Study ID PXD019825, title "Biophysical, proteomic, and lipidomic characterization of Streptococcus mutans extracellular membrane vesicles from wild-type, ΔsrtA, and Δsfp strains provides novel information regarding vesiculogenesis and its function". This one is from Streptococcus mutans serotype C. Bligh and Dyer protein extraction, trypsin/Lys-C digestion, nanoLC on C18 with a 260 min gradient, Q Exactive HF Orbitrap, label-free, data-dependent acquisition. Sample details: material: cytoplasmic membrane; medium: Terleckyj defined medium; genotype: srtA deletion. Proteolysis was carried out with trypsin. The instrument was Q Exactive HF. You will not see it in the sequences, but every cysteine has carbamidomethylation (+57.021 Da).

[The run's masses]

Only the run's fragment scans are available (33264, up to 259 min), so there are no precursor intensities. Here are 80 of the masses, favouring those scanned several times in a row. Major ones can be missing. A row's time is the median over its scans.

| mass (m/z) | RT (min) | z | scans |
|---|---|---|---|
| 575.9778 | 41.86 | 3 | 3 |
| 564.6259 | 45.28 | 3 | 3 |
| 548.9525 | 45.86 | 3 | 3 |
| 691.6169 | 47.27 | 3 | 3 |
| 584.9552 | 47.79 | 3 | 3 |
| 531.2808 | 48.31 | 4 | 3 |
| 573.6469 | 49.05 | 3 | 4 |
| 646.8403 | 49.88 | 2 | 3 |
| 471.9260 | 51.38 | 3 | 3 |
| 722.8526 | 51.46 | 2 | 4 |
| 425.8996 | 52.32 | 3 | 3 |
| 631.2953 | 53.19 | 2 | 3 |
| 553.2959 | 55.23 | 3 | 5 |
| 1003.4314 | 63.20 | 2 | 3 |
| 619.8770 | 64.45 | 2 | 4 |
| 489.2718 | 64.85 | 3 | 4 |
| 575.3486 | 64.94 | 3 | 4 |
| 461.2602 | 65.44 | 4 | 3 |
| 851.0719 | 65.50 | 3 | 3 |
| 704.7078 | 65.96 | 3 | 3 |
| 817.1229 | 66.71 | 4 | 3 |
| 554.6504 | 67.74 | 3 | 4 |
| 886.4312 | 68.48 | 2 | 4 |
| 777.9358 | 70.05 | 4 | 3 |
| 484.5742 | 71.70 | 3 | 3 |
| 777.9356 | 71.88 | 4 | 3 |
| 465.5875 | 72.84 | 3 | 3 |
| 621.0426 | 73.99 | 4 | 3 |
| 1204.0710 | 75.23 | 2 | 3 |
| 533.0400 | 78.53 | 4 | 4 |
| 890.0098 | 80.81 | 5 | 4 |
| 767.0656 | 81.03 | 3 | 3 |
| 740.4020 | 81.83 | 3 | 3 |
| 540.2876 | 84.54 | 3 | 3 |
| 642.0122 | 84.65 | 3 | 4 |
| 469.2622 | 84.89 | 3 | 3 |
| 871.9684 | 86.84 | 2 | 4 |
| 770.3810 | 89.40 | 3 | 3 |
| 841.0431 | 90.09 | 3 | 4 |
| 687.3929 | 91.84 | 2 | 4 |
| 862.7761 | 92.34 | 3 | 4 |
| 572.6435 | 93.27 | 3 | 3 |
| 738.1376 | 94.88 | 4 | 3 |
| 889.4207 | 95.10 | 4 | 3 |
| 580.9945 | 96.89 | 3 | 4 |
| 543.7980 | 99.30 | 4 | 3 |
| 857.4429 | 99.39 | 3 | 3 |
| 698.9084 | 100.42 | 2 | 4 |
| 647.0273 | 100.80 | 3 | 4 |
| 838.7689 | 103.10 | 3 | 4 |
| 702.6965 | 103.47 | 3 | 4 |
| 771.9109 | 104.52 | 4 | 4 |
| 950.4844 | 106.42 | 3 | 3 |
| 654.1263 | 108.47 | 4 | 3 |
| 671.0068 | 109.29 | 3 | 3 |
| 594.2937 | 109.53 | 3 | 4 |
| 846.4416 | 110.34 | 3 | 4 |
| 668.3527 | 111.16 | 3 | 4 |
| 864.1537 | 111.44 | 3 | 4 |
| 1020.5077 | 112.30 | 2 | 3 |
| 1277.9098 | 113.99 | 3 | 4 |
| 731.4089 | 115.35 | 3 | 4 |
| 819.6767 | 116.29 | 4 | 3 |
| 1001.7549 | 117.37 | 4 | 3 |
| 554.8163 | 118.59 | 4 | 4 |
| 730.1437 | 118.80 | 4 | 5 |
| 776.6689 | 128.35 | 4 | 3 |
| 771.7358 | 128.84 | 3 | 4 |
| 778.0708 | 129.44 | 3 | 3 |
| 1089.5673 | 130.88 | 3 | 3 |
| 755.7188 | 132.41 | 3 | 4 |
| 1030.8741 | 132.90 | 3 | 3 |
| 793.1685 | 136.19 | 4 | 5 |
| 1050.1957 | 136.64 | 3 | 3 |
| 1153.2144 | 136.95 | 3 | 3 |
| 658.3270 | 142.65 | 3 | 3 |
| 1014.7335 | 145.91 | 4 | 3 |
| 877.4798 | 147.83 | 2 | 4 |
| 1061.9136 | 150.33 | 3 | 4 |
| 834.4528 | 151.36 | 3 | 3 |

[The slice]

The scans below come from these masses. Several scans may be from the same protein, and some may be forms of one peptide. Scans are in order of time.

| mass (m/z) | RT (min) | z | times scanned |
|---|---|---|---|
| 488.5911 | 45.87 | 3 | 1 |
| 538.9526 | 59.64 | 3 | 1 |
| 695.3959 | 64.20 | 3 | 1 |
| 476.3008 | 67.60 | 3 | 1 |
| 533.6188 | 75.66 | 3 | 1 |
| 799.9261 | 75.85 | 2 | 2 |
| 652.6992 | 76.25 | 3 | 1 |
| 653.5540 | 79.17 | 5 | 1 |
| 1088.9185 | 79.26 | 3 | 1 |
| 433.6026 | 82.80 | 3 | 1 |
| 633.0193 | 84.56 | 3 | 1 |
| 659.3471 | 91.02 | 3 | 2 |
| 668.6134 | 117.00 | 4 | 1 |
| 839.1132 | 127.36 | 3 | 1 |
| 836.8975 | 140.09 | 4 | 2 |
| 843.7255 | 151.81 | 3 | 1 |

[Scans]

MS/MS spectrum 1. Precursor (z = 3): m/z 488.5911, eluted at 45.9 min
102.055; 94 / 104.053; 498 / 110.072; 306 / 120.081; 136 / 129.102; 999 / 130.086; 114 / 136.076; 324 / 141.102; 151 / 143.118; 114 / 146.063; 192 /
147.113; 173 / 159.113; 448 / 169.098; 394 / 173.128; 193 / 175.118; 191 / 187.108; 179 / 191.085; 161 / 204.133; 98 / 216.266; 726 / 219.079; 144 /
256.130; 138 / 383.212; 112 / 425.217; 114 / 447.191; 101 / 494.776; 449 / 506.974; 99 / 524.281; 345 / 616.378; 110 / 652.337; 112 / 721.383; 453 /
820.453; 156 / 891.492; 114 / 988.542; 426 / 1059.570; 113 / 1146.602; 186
Possible identities:
  MSVSAPAVSEMVKK (99%)
Source protein: Manganese transport regulator (IGS65_008620, A0AAX1K1T3)
Fragment ions:
102.055: immonium E
104.053: immonium M
129.102: y(1)-H2O
130.086: y(1)-NH3
147.113: y(1)
191.085: a(2)
219.079: b(2)
447.191: VSEM internal
494.776: y(9)++
721.383: y(6)
820.453: y(7)
891.492: y(8)
988.542: y(9)
1059.570: y(10)
1146.602: y(11)

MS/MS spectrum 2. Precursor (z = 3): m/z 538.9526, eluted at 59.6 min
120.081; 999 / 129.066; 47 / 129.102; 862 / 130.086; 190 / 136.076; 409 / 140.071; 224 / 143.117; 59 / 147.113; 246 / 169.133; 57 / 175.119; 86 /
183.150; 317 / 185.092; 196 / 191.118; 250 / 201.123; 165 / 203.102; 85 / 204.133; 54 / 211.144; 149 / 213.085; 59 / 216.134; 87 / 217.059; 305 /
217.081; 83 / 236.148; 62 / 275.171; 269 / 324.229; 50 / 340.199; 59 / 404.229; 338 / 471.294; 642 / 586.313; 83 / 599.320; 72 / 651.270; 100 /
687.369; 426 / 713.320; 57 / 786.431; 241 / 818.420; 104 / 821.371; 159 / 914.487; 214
Possible identities:
  ETPIIM(+15.99)GAVTDPVGAK (90%)
Source protein: ABC transporter substrate-binding protein (IGS65_001420, A0AAX1K2Z9)
Fragment ions:
129.102: y(1)-H2O
130.086: y(1)-NH3
147.113: y(1)
201.123: y(2)-NH3
203.102: a(2)
213.085: b(2)-H2O
236.148: y(5)++
275.171: y(3)
324.229: PII internal
471.294: y(5)
586.313: y(6)
599.320: PIIM(+15.99)GA internal
687.369: y(7)
786.431: y(8)
914.487: y(10)

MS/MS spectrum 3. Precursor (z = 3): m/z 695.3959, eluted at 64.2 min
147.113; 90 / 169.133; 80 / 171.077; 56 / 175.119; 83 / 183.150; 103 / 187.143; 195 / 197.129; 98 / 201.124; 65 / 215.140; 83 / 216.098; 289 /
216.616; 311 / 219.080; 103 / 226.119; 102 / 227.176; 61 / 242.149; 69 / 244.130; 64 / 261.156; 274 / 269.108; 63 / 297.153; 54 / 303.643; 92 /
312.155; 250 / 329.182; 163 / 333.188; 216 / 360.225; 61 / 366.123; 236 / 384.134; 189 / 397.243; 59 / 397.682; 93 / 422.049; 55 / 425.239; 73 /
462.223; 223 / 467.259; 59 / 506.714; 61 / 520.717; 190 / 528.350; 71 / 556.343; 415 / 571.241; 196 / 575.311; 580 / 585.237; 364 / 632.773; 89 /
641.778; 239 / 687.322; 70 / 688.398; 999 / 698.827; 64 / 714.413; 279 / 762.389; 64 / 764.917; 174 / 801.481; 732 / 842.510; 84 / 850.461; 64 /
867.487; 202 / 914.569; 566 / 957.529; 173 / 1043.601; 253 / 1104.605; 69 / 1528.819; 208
Possible identities:
  KVSQLPVDIFDKGTPVVNK (99%)
Source protein: ABC transporter substrate-binding protein (IGS65_001420, A0AAX1K2Z9)
Fragment ions:
147.113: y(1)
244.130: y(2)-NH3
261.156: y(2)
312.155: PVD internal
329.182: SQL internal
360.225: y(3)
397.243: TPVV internal
425.239: b(8)-H2O++
528.350: a(5)
556.343: b(5)
714.413: y(7)
764.917: b(14)++
842.510: y(8)
850.461: b(8)-NH3
867.487: b(8)
957.529: y(9)
1104.605: y(10)
1528.819: b(14)
Apparently also in the isolation window: DMHKFEDHELIILETGR (3+), giving y(1) 175.119, y(3) 333.188, b(3) 384.134, y(5) 575.311, y(6) 688.398, y(7) 801.481, y(8) 914.569, y(9) 1043.601

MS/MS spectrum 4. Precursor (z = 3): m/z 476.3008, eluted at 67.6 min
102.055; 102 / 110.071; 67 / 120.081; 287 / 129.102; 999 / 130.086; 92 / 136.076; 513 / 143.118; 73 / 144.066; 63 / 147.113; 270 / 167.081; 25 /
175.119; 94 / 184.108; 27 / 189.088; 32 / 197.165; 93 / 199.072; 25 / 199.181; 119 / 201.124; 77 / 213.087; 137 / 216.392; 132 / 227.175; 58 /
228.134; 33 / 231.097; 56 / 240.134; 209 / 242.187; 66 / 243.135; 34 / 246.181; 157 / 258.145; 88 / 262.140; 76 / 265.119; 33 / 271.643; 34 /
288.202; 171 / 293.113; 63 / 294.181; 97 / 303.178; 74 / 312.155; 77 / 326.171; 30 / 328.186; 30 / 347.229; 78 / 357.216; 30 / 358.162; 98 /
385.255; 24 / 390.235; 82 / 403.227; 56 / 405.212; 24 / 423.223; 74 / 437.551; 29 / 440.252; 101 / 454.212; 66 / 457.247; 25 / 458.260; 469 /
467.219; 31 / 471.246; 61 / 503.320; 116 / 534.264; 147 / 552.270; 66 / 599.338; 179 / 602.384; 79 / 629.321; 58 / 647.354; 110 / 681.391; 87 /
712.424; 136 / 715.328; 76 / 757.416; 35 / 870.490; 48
Possible identities:
  KLLLEDLVLKDK (90%)
Source protein: Manganese transport regulator (IGS65_008620, A0AAX1K1T3)
Fragment ions:
102.055: immonium E
129.102: y(1)-H2O
130.086: y(1)-NH3
147.113: y(1)
242.187: b(2)
262.140: y(2)
390.235: y(3)
503.320: y(4)
602.384: y(5)
712.424: b(6)

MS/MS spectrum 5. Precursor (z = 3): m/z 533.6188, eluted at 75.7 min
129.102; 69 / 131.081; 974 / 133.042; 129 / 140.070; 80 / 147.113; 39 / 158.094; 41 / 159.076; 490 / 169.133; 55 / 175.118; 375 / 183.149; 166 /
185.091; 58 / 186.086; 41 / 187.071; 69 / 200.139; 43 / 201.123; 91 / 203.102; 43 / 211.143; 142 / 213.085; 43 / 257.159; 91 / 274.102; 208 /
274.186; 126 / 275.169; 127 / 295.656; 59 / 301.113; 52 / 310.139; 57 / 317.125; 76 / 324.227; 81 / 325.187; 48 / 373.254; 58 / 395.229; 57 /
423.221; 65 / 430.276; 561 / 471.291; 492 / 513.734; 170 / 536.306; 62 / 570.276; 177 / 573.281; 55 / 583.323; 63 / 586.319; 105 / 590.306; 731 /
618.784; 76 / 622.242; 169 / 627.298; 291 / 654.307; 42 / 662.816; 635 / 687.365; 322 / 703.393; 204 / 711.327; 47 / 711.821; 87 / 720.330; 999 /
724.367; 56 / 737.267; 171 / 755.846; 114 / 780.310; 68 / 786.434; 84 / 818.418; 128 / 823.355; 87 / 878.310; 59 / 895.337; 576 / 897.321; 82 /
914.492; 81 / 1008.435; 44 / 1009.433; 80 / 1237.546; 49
Compared with scan 2, this peptide measures about 16.00 Da lighter. Shared peaks include that scan's y(1), y(3), y(5), y(6), y(7), y(8) and y(10).
Possible identities:
  ETPIIMGAVTDPVGAK (90%)
Source protein: ABC transporter substrate-binding protein (IGS65_001420, A0AAX1K2Z9)
Fragment ions:
129.102: y(1)-H2O
147.113: y(1)
200.139: y(2)-H2O
201.123: y(2)-NH3
203.102: a(2)
213.085: b(2)-H2O
257.159: y(3)-H2O
275.169: y(3)
310.139: b(3)-H2O
423.221: b(4)-H2O
471.291: y(5)
536.306: b(5)-H2O
586.319: y(6)
687.365: y(7)
724.367: b(7)-H2O
786.434: y(8)
914.492: y(10)

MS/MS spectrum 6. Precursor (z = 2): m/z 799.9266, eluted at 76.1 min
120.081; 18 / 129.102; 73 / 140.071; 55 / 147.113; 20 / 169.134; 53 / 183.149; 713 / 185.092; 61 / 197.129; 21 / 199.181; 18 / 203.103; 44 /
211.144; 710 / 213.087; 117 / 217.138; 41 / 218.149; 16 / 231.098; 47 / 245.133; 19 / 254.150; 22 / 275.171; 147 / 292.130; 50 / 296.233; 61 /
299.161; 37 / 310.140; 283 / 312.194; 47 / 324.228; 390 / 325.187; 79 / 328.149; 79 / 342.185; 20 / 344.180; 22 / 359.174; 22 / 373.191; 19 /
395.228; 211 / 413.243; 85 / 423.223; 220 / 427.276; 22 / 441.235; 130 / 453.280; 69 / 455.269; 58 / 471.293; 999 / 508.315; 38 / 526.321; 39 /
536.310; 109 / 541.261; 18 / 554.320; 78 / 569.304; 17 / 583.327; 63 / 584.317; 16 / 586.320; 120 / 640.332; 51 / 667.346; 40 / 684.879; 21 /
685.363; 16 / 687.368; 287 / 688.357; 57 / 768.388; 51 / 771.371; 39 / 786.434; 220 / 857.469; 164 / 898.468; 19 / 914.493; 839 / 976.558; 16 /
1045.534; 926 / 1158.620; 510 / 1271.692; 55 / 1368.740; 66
Same neutral mass as scan 5, at another charge and at about the same time. Recurring here: scan 5's y(1), y(3), y(5), y(6), y(7), y(8) and y(10).
Possible identities:
  ETPIIMGAVTDPVGAK (99%)
Source protein: ABC transporter substrate-binding protein (IGS65_001420, A0AAX1K2Z9)
Fragment ions:
129.102: y(1)-H2O
147.113: y(1)
169.134: PV-CO internal
183.149: PI-CO internal
197.129: PV internal
203.103: a(2)
211.144: PI internal
213.087: b(2)-H2O
217.138: IM-CO internal
218.149: y(2)
231.098: b(2)
245.133: IM internal
254.150: PVG internal
275.171: y(3)
310.140: b(3)-H2O
312.194: TPI internal
324.228: PII internal
325.187: PVGA internal
328.149: b(3)
359.174: MGAV internal
373.191: IMGA internal
413.243: a(4)
423.223: b(4)-H2O
441.235: b(4)
455.269: PIIM internal
471.293: y(5)
526.321: a(5)
536.310: b(5)-H2O
554.320: b(5)
583.327: PIIMGA internal
586.320: y(6)
667.346: b(6)-H2O
684.879: y(14)++
685.363: b(6)
687.368: y(7)
786.434: y(8)
857.469: y(9)
914.493: y(10)
1045.534: y(11)
1158.620: y(12)
1271.692: y(13)
1368.740: y(14)

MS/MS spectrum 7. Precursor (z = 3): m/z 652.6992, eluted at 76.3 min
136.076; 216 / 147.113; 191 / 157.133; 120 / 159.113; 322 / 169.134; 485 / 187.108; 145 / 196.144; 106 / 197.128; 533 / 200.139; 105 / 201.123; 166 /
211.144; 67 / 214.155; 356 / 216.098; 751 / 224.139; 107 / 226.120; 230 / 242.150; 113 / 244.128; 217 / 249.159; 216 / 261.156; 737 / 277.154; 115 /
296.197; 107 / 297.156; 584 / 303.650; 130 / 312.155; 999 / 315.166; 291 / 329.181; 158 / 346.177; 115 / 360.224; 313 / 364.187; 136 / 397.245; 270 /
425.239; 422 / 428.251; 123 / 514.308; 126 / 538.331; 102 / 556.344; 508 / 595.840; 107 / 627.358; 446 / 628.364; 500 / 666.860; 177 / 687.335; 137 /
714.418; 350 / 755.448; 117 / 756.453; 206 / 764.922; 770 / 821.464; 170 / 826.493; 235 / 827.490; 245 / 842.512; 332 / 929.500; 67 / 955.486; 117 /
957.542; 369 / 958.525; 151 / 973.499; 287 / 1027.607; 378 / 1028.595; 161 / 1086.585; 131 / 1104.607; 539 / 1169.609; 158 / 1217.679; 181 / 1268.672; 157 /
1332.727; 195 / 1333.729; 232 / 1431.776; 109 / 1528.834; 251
Relative to scan 3, the neutral mass is about 128.09 Da lighter. The peaks in common include scan 3's y(1), y(2), y(3), y(7), y(8), y(9) and y(10). Shifted by that mass: that scan's b(5) to 428.251 (b(4) here).
Possible identities:
  VSQLPVDIFDKGTPVVNK (99%)
Source protein: ABC transporter substrate-binding protein (IGS65_001420, A0AAX1K2Z9)
Fragment ions:
147.113: y(1)
159.113: a(2)
169.134: PV-CO internal
187.108: b(2)
197.128: PV internal
211.144: LP internal
214.155: QL-CO internal
216.098: SQ internal
242.150: QL internal
244.128: y(2)-NH3
261.156: y(2)
296.197: PVV internal
297.156: b(3)-H2O
312.155: PVD internal
315.166: b(3)
329.181: SQL internal
360.224: y(3)
397.245: TPVV internal
425.239: LPVD internal
428.251: b(4)
556.344: y(5)
666.860: y(12)++
687.335: PVDIFD internal
714.418: y(7)
764.922: y(14)++
821.464: y(15)++
842.512: y(8)
957.542: y(9)
1086.585: y(10)-H2O
1104.607: y(10)
1217.679: y(11)
1332.727: y(12)
1333.729: y(12) isotope
1431.776: y(13)
1528.834: y(14)

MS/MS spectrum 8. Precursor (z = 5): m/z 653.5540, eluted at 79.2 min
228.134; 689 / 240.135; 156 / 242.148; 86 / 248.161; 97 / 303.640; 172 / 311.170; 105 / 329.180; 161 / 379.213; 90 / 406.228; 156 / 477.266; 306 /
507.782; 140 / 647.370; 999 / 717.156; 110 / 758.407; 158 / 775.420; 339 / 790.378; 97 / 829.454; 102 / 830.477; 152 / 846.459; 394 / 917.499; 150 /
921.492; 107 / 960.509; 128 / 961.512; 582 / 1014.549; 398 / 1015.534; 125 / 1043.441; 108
Possible identities:
  VQTMSQTLVNHKNDVLVGIATPAAQGLASATK (90%)
Source protein: ABC transporter substrate-binding protein (IGS65_001420, A0AAX1K2Z9)
Fragment ions:
228.134: b(2)
240.135: PAA internal
242.148: GIA internal
248.161: y(2)
311.170: b(3)-H2O
329.180: b(3)
379.213: y(8)-H2O++
406.228: y(4)
477.266: y(5)
507.782: y(11)++
647.370: y(7)
758.407: y(8)-NH3
775.420: y(8)
790.378: b(14)-NH3++
829.454: y(9)-NH3
846.459: y(9)
917.499: y(10)
1014.549: y(11)

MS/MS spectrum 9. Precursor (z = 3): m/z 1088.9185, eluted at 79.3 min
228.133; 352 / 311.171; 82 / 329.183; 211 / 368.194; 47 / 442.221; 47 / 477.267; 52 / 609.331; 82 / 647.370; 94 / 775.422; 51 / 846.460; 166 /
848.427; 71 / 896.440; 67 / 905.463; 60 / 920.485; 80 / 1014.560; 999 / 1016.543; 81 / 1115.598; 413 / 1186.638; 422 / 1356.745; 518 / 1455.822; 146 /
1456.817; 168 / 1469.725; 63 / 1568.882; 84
Possible identities:
  VQTMSQTLVNHKNDVLVGIATPAAQGLASATK selected as M+1 (80%)
  VQTMSQTLVNHKN(+0.98)DVLVGIATPAAQGLASATK (5%)
  none of these (15%)
The extra dalton could be deamidation or an isotope peak.
Source protein: ABC transporter substrate-binding protein (IGS65_001420, A0AAX1K2Z9)
Fragment ions (first sequence):
228.133: b(2)
311.171: b(3)-H2O
329.183: b(3)
368.194: PAAQ internal
442.221: b(4)-H2O
477.267: y(5)
647.370: y(7)
775.422: y(8)
846.460: y(9)
848.427: b(15)++
896.440: b(16)-NH3++
1014.560: y(11)
1115.598: y(12)
1186.638: y(13)
1356.745: y(15)
1455.822: y(16)
1456.817: y(16) isotope
1568.882: y(17)

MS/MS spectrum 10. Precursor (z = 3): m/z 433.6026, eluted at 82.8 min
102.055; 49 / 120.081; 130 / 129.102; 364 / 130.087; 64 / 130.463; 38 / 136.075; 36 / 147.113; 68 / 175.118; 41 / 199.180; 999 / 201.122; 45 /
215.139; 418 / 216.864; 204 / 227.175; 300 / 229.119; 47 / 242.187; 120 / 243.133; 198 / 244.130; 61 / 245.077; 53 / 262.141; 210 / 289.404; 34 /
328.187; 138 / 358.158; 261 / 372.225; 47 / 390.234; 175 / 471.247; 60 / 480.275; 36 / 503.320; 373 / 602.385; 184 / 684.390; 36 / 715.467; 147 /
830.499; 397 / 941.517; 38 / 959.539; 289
Relative to scan 4, the neutral mass is about 128.09 Da lighter. The peaks in common include scan 4's y(1), y(2), y(3), y(4) and y(5).
Possible identities:
  LLLEDLVLKDK (99%)
Source protein: Manganese transport regulator (IGS65_008620, A0AAX1K1T3)
Fragment ions:
102.055: immonium E
129.102: y(1)-H2O
130.087: y(1)-NH3
147.113: y(1)
199.180: a(2)
201.122: DL-CO internal
215.139: LE-CO internal
227.175: b(2)
229.119: DL internal
242.187: LK internal
243.133: LE internal
244.130: y(2)-H2O
245.077: ED internal
262.141: y(2)
328.187: DLV internal
358.158: LED internal
372.225: y(3)-H2O
390.234: y(3)
471.247: LLED internal
480.275: y(8)++
503.320: y(4)
602.385: y(5)
715.467: y(6)
830.499: y(7)
941.517: y(8)-H2O
959.539: y(8)

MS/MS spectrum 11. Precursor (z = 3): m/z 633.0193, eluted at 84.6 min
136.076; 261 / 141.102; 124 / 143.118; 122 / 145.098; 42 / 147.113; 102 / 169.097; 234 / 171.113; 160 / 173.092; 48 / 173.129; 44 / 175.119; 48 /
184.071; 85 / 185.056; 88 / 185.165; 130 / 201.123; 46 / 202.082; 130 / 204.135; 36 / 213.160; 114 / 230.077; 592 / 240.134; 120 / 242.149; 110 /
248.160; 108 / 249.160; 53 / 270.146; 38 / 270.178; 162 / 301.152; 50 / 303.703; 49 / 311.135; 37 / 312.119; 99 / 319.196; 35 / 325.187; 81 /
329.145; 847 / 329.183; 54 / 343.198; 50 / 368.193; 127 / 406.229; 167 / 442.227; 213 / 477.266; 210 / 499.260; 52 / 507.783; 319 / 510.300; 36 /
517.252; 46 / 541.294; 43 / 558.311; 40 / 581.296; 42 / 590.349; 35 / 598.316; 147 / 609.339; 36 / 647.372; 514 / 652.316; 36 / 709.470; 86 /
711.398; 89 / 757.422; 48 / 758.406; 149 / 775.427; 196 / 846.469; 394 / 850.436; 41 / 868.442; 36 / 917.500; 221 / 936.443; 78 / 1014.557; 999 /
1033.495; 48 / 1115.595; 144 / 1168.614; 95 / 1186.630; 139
Against scan 8, the neutral mass is about 1366.70 Da lighter. The peaks in common include that scan's y(4), y(5), y(7), y(8), y(9), y(10), y(11) and y(11)++.
Possible identities:
  NDVLVGIATPAAQGLASATK (99%)
Source protein: ABC transporter substrate-binding protein (IGS65_001420, A0AAX1K2Z9)
Fragment ions:
141.102: PA-CO internal
143.118: GI-CO internal
145.098: AT-CO internal
147.113: y(1)
169.097: PA internal
171.113: GI internal
173.092: AT internal
185.165: VL-CO internal
202.082: a(2)
213.160: VL internal
230.077: b(2)
240.134: PAA internal
242.149: GIA internal
248.160: y(2)
270.146: ATP internal
270.178: LVG internal
301.152: a(3)
311.135: b(3)-H2O
312.119: b(3)-NH3
319.196: y(3)
329.145: b(3)
329.183: GLAS internal
343.198: GIAT internal
368.193: PAAQ internal
406.229: y(4)
442.227: b(4)
477.266: y(5)
499.260: y(11)-NH3++
507.783: y(11)++
541.294: b(5)
558.311: y(12)++
581.296: b(6)-NH3
590.349: y(6)
598.316: b(6)
647.372: y(7)
711.398: b(7)
757.422: y(8)-H2O
758.406: y(8)-NH3
775.427: y(8)
846.469: y(9)
917.500: y(10)
1014.557: y(11)
1115.595: y(12)
1168.614: y(13)-H2O
1186.630: y(13)

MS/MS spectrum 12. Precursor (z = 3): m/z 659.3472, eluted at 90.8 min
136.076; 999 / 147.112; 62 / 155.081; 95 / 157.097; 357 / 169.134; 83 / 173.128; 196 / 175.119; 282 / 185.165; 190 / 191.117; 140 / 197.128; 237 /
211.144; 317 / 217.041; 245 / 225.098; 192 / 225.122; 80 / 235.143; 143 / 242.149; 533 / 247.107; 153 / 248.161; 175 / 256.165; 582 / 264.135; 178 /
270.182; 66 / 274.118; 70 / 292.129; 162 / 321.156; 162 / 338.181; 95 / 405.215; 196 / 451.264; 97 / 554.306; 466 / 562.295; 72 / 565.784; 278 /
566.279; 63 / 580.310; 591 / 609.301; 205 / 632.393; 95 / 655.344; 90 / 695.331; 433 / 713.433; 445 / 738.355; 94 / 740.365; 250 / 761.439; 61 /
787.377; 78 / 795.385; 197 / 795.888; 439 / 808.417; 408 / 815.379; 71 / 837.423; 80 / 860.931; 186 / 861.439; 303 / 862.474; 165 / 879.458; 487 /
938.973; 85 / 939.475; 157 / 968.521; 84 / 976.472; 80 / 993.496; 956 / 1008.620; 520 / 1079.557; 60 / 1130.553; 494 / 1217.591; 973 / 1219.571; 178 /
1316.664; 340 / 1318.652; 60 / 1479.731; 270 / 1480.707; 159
Possible identities:
  VGVLQYVSHNALDEIYR (99%)
Source protein: ABC transporter substrate-binding protein (IGS65_001420, A0AAX1K2Z9)
Fragment ions:
136.076: immonium Y
157.097: b(2)
175.119: y(1)
225.098: SH internal
242.149: LQ internal
256.165: b(3)
264.135: QY-CO internal
270.182: GVL internal
292.129: QY internal
321.156: y(2)-NH3
338.181: y(2)
405.215: LQY internal
451.264: y(3)
562.295: y(4)-H2O
565.784: y(9)++
580.310: y(4)
609.301: y(10)++
695.331: y(5)
740.365: y(12)++
795.385: y(13)-H2O++
795.888: y(13)-NH3++
808.417: y(6)
860.931: y(14)++
861.439: y(7)-H2O
879.458: y(7)
938.973: y(16)++
939.475: y(16)++ isotope
976.472: y(8)-NH3
993.496: y(8)
1079.557: b(10)-H2O
1130.553: y(9)
1217.591: y(10)
1316.664: y(11)
1479.731: y(12)

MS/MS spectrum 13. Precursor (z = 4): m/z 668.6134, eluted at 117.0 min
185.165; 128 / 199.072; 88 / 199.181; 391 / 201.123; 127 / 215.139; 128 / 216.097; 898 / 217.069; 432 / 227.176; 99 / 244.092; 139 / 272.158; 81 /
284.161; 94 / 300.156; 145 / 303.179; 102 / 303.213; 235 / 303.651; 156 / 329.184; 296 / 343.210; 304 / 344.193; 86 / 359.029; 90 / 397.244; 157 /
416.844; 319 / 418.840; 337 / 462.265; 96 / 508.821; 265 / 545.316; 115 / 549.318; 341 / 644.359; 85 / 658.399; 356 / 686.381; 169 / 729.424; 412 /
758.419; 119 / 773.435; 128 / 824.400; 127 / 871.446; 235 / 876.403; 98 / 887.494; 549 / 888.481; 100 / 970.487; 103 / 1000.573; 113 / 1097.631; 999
Possible identities:
  TNLIEELKNLDQYPLNDLLEKR (90%)
Source protein: Acetyl-coenzyme A carboxylase carboxyl transferase subunit alpha (accA, A0AAX1K2C5)
Fragment ions:
199.072: b(2)-NH3
216.097: b(2)
303.213: y(2)
329.184: b(3)
462.265: b(8)-H2O++
549.318: y(9)++
887.494: y(7)
1000.573: y(8)
1097.631: y(9)

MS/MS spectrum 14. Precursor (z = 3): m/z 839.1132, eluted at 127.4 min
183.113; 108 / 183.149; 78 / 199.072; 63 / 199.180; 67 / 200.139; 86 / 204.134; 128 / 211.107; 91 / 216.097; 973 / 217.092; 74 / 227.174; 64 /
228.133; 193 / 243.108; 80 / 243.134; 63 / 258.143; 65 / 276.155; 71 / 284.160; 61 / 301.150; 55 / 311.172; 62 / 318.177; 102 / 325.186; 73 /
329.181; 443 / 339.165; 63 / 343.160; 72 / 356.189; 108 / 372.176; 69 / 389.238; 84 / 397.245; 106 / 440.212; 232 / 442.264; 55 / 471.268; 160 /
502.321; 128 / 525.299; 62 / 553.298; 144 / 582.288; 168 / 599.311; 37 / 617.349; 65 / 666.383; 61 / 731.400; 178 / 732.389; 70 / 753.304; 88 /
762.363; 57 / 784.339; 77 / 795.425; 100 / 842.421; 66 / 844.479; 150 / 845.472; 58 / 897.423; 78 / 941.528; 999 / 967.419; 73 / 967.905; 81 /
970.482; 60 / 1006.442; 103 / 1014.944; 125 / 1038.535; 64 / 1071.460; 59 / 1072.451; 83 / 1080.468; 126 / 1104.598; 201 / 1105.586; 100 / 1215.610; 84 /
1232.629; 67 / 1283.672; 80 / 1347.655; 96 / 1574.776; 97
Against scan 13, this peptide measures about 156.11 Da lighter. The peaks in common include scan 13's b(2) and b(3). Shifted by that mass: scan 13's y(7) to 731.400 (y(6) here), y(8) to 844.479 (y(7) here).
Possible identities:
  TNLIEELKNLDQYPLNDLLEK (99%)
Source protein: Acetyl-coenzyme A carboxylase carboxyl transferase subunit alpha (accA, A0AAX1K2C5)
Fragment ions:
199.072: b(2)-NH3
199.180: LI-CO internal
200.139: NL-CO internal
216.097: b(2)
227.174: LI internal
228.133: NL internal
243.134: IE internal
258.143: y(2)-H2O
276.155: y(2)
311.172: b(3)-H2O
325.186: PLN internal
329.181: b(3)
343.160: NLD internal
372.176: IEE internal
389.238: y(3)
440.212: PLND internal
442.264: b(4)
471.268: b(8)++
502.321: y(4)
553.298: b(5)-H2O
617.349: y(5)
666.383: PLNDLL internal
731.400: y(6)
795.425: b(7)-H2O
844.479: y(7)
941.528: b(8)
1038.535: b(9)-NH3
1104.598: y(9)
1215.610: y(10)-NH3
1232.629: y(10)
1283.672: b(11)
1347.655: y(11)

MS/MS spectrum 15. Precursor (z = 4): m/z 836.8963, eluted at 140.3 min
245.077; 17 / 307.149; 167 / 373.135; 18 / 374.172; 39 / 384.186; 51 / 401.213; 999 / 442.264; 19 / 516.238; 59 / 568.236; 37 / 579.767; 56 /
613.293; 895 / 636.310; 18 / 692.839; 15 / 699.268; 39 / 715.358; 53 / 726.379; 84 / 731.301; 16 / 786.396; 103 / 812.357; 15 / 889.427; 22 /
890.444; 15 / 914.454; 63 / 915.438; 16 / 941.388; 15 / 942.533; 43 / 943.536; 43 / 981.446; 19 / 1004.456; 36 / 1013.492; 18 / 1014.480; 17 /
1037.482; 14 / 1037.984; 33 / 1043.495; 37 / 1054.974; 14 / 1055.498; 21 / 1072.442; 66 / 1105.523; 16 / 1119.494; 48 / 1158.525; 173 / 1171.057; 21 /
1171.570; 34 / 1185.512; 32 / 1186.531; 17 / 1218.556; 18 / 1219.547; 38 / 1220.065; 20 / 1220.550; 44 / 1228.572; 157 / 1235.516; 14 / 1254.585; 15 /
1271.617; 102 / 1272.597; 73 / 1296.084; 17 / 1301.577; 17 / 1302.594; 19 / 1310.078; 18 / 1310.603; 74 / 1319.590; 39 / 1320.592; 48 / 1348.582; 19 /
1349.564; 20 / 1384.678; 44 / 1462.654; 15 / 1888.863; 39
Possible identities:
  EARSQSRLTTLDYAEQ(+0.98)IFDDFMELHGDR (20%)
  EARSQSRLTTLDYAEQIFDDFMELHGDR selected as M+1 (5%)
  none of these (75%)
The extra dalton could be deamidation or an isotope peak.
Source protein: Acetyl-coenzyme A carboxylase carboxyl transferase subunit alpha (accA, A0AAX1K2C5), if the peptide is right
Fragment ions (first sequence):
812.357: y(13)++
1004.456: y(8)
1119.494: y(9)
1158.525: y(19)++
1171.057: b(20)++
1301.577: b(22)-NH3++

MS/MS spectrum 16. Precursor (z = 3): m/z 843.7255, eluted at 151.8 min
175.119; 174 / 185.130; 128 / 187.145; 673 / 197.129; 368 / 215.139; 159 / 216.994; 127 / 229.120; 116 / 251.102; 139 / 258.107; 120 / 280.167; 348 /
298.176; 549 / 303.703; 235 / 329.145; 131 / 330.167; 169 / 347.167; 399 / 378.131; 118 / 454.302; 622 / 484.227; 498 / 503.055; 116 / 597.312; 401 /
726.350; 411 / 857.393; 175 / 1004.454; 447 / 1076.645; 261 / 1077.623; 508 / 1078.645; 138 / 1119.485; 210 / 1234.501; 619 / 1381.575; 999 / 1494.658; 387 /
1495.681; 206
Possible identities:
  LTTLDYAEQIFDDFMELHGDR (99%)
Source protein: Acetyl-coenzyme A carboxylase carboxyl transferase subunit alpha (accA, A0AAX1K2C5)
Fragment ions:
175.119: y(1)
187.145: a(2)
197.129: b(2)-H2O
215.139: b(2)
229.120: LD internal
258.107: EQ internal
298.176: b(3)-H2O
329.145: AEQ internal
330.167: TLD internal
347.167: y(3)
378.131: FDD internal
484.227: y(4)
597.312: y(5)
726.350: y(6)
857.393: y(7)
1004.454: y(8)
1119.485: y(9)
1234.501: y(10)
1381.575: y(11)
1494.658: y(12)

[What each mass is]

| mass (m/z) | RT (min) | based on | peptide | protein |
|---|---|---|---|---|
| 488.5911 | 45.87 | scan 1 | MSVSAPAVSEMVKK | Manganese transport regulator (A0AAX1K1T3) |
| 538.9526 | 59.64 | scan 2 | ETPIIM(+15.99)GAVTDPVGAK | ABC transporter substrate-binding protein (A0AAX1K2Z9) |
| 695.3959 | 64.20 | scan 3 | KVSQLPVDIFDKGTPVVNK | ABC transporter substrate-binding protein (A0AAX1K2Z9) |
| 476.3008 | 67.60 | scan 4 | KLLLEDLVLKDK | Manganese transport regulator (A0AAX1K1T3) |
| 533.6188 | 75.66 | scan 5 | ETPIIMGAVTDPVGAK | ABC transporter substrate-binding protein (A0AAX1K2Z9) |
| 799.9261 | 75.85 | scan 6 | ETPIIMGAVTDPVGAK | ABC transporter substrate-binding protein (A0AAX1K2Z9) |
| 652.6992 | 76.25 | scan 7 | VSQLPVDIFDKGTPVVNK | ABC transporter substrate-binding protein (A0AAX1K2Z9) |
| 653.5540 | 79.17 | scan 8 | VQTMSQTLVNHKNDVLVGIATPAAQGLASATK | ABC transporter substrate-binding protein (A0AAX1K2Z9) |
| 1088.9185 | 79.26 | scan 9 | VQTMSQTLVNHKNDVLVGIATPAAQGLASATK selected as M+1 (uncertain) | ABC transporter substrate-binding protein (A0AAX1K2Z9) |
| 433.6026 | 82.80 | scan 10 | LLLEDLVLKDK | Manganese transport regulator (A0AAX1K1T3) |
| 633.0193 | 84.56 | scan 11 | NDVLVGIATPAAQGLASATK | ABC transporter substrate-binding protein (A0AAX1K2Z9) |
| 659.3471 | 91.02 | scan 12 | VGVLQYVSHNALDEIYR | ABC transporter substrate-binding protein (A0AAX1K2Z9) |
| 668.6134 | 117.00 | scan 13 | TNLIEELKNLDQYPLNDLLEKR | accA |
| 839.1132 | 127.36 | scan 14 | TNLIEELKNLDQYPLNDLLEK | accA |
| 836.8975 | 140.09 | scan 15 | EARSQSRLTTLDYAEQ(+0.98)IFDDFMELHGDR (only a guess) | accA, if the peptide is right |
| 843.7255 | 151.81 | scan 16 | LTTLDYAEQIFDDFMELHGDR | accA |

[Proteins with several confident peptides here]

- Scans 1, 4 and 10: 3 peptides of Manganese transport regulator (IGS65_008620, A0AAX1K1T3). These scans cover residues 31-55 of its 217 residues.
- Scans 2, 3, 5, 6, 7, 8, 9, 11 and 12: 6 peptides of ABC transporter substrate-binding protein (IGS65_001420, A0AAX1K2Z9). These scans cover residues 41-57, 87-134 and 291-309 of its 333 residues.
- Scans 13, 14 and 16: 3 peptides of Acetyl-coenzyme A carboxylase carboxyl transferase subunit alpha (accA, A0AAX1K2C5). These scans cover residues 17-37 and 228-249 of its 256 residues. Scan 15 may belong here too.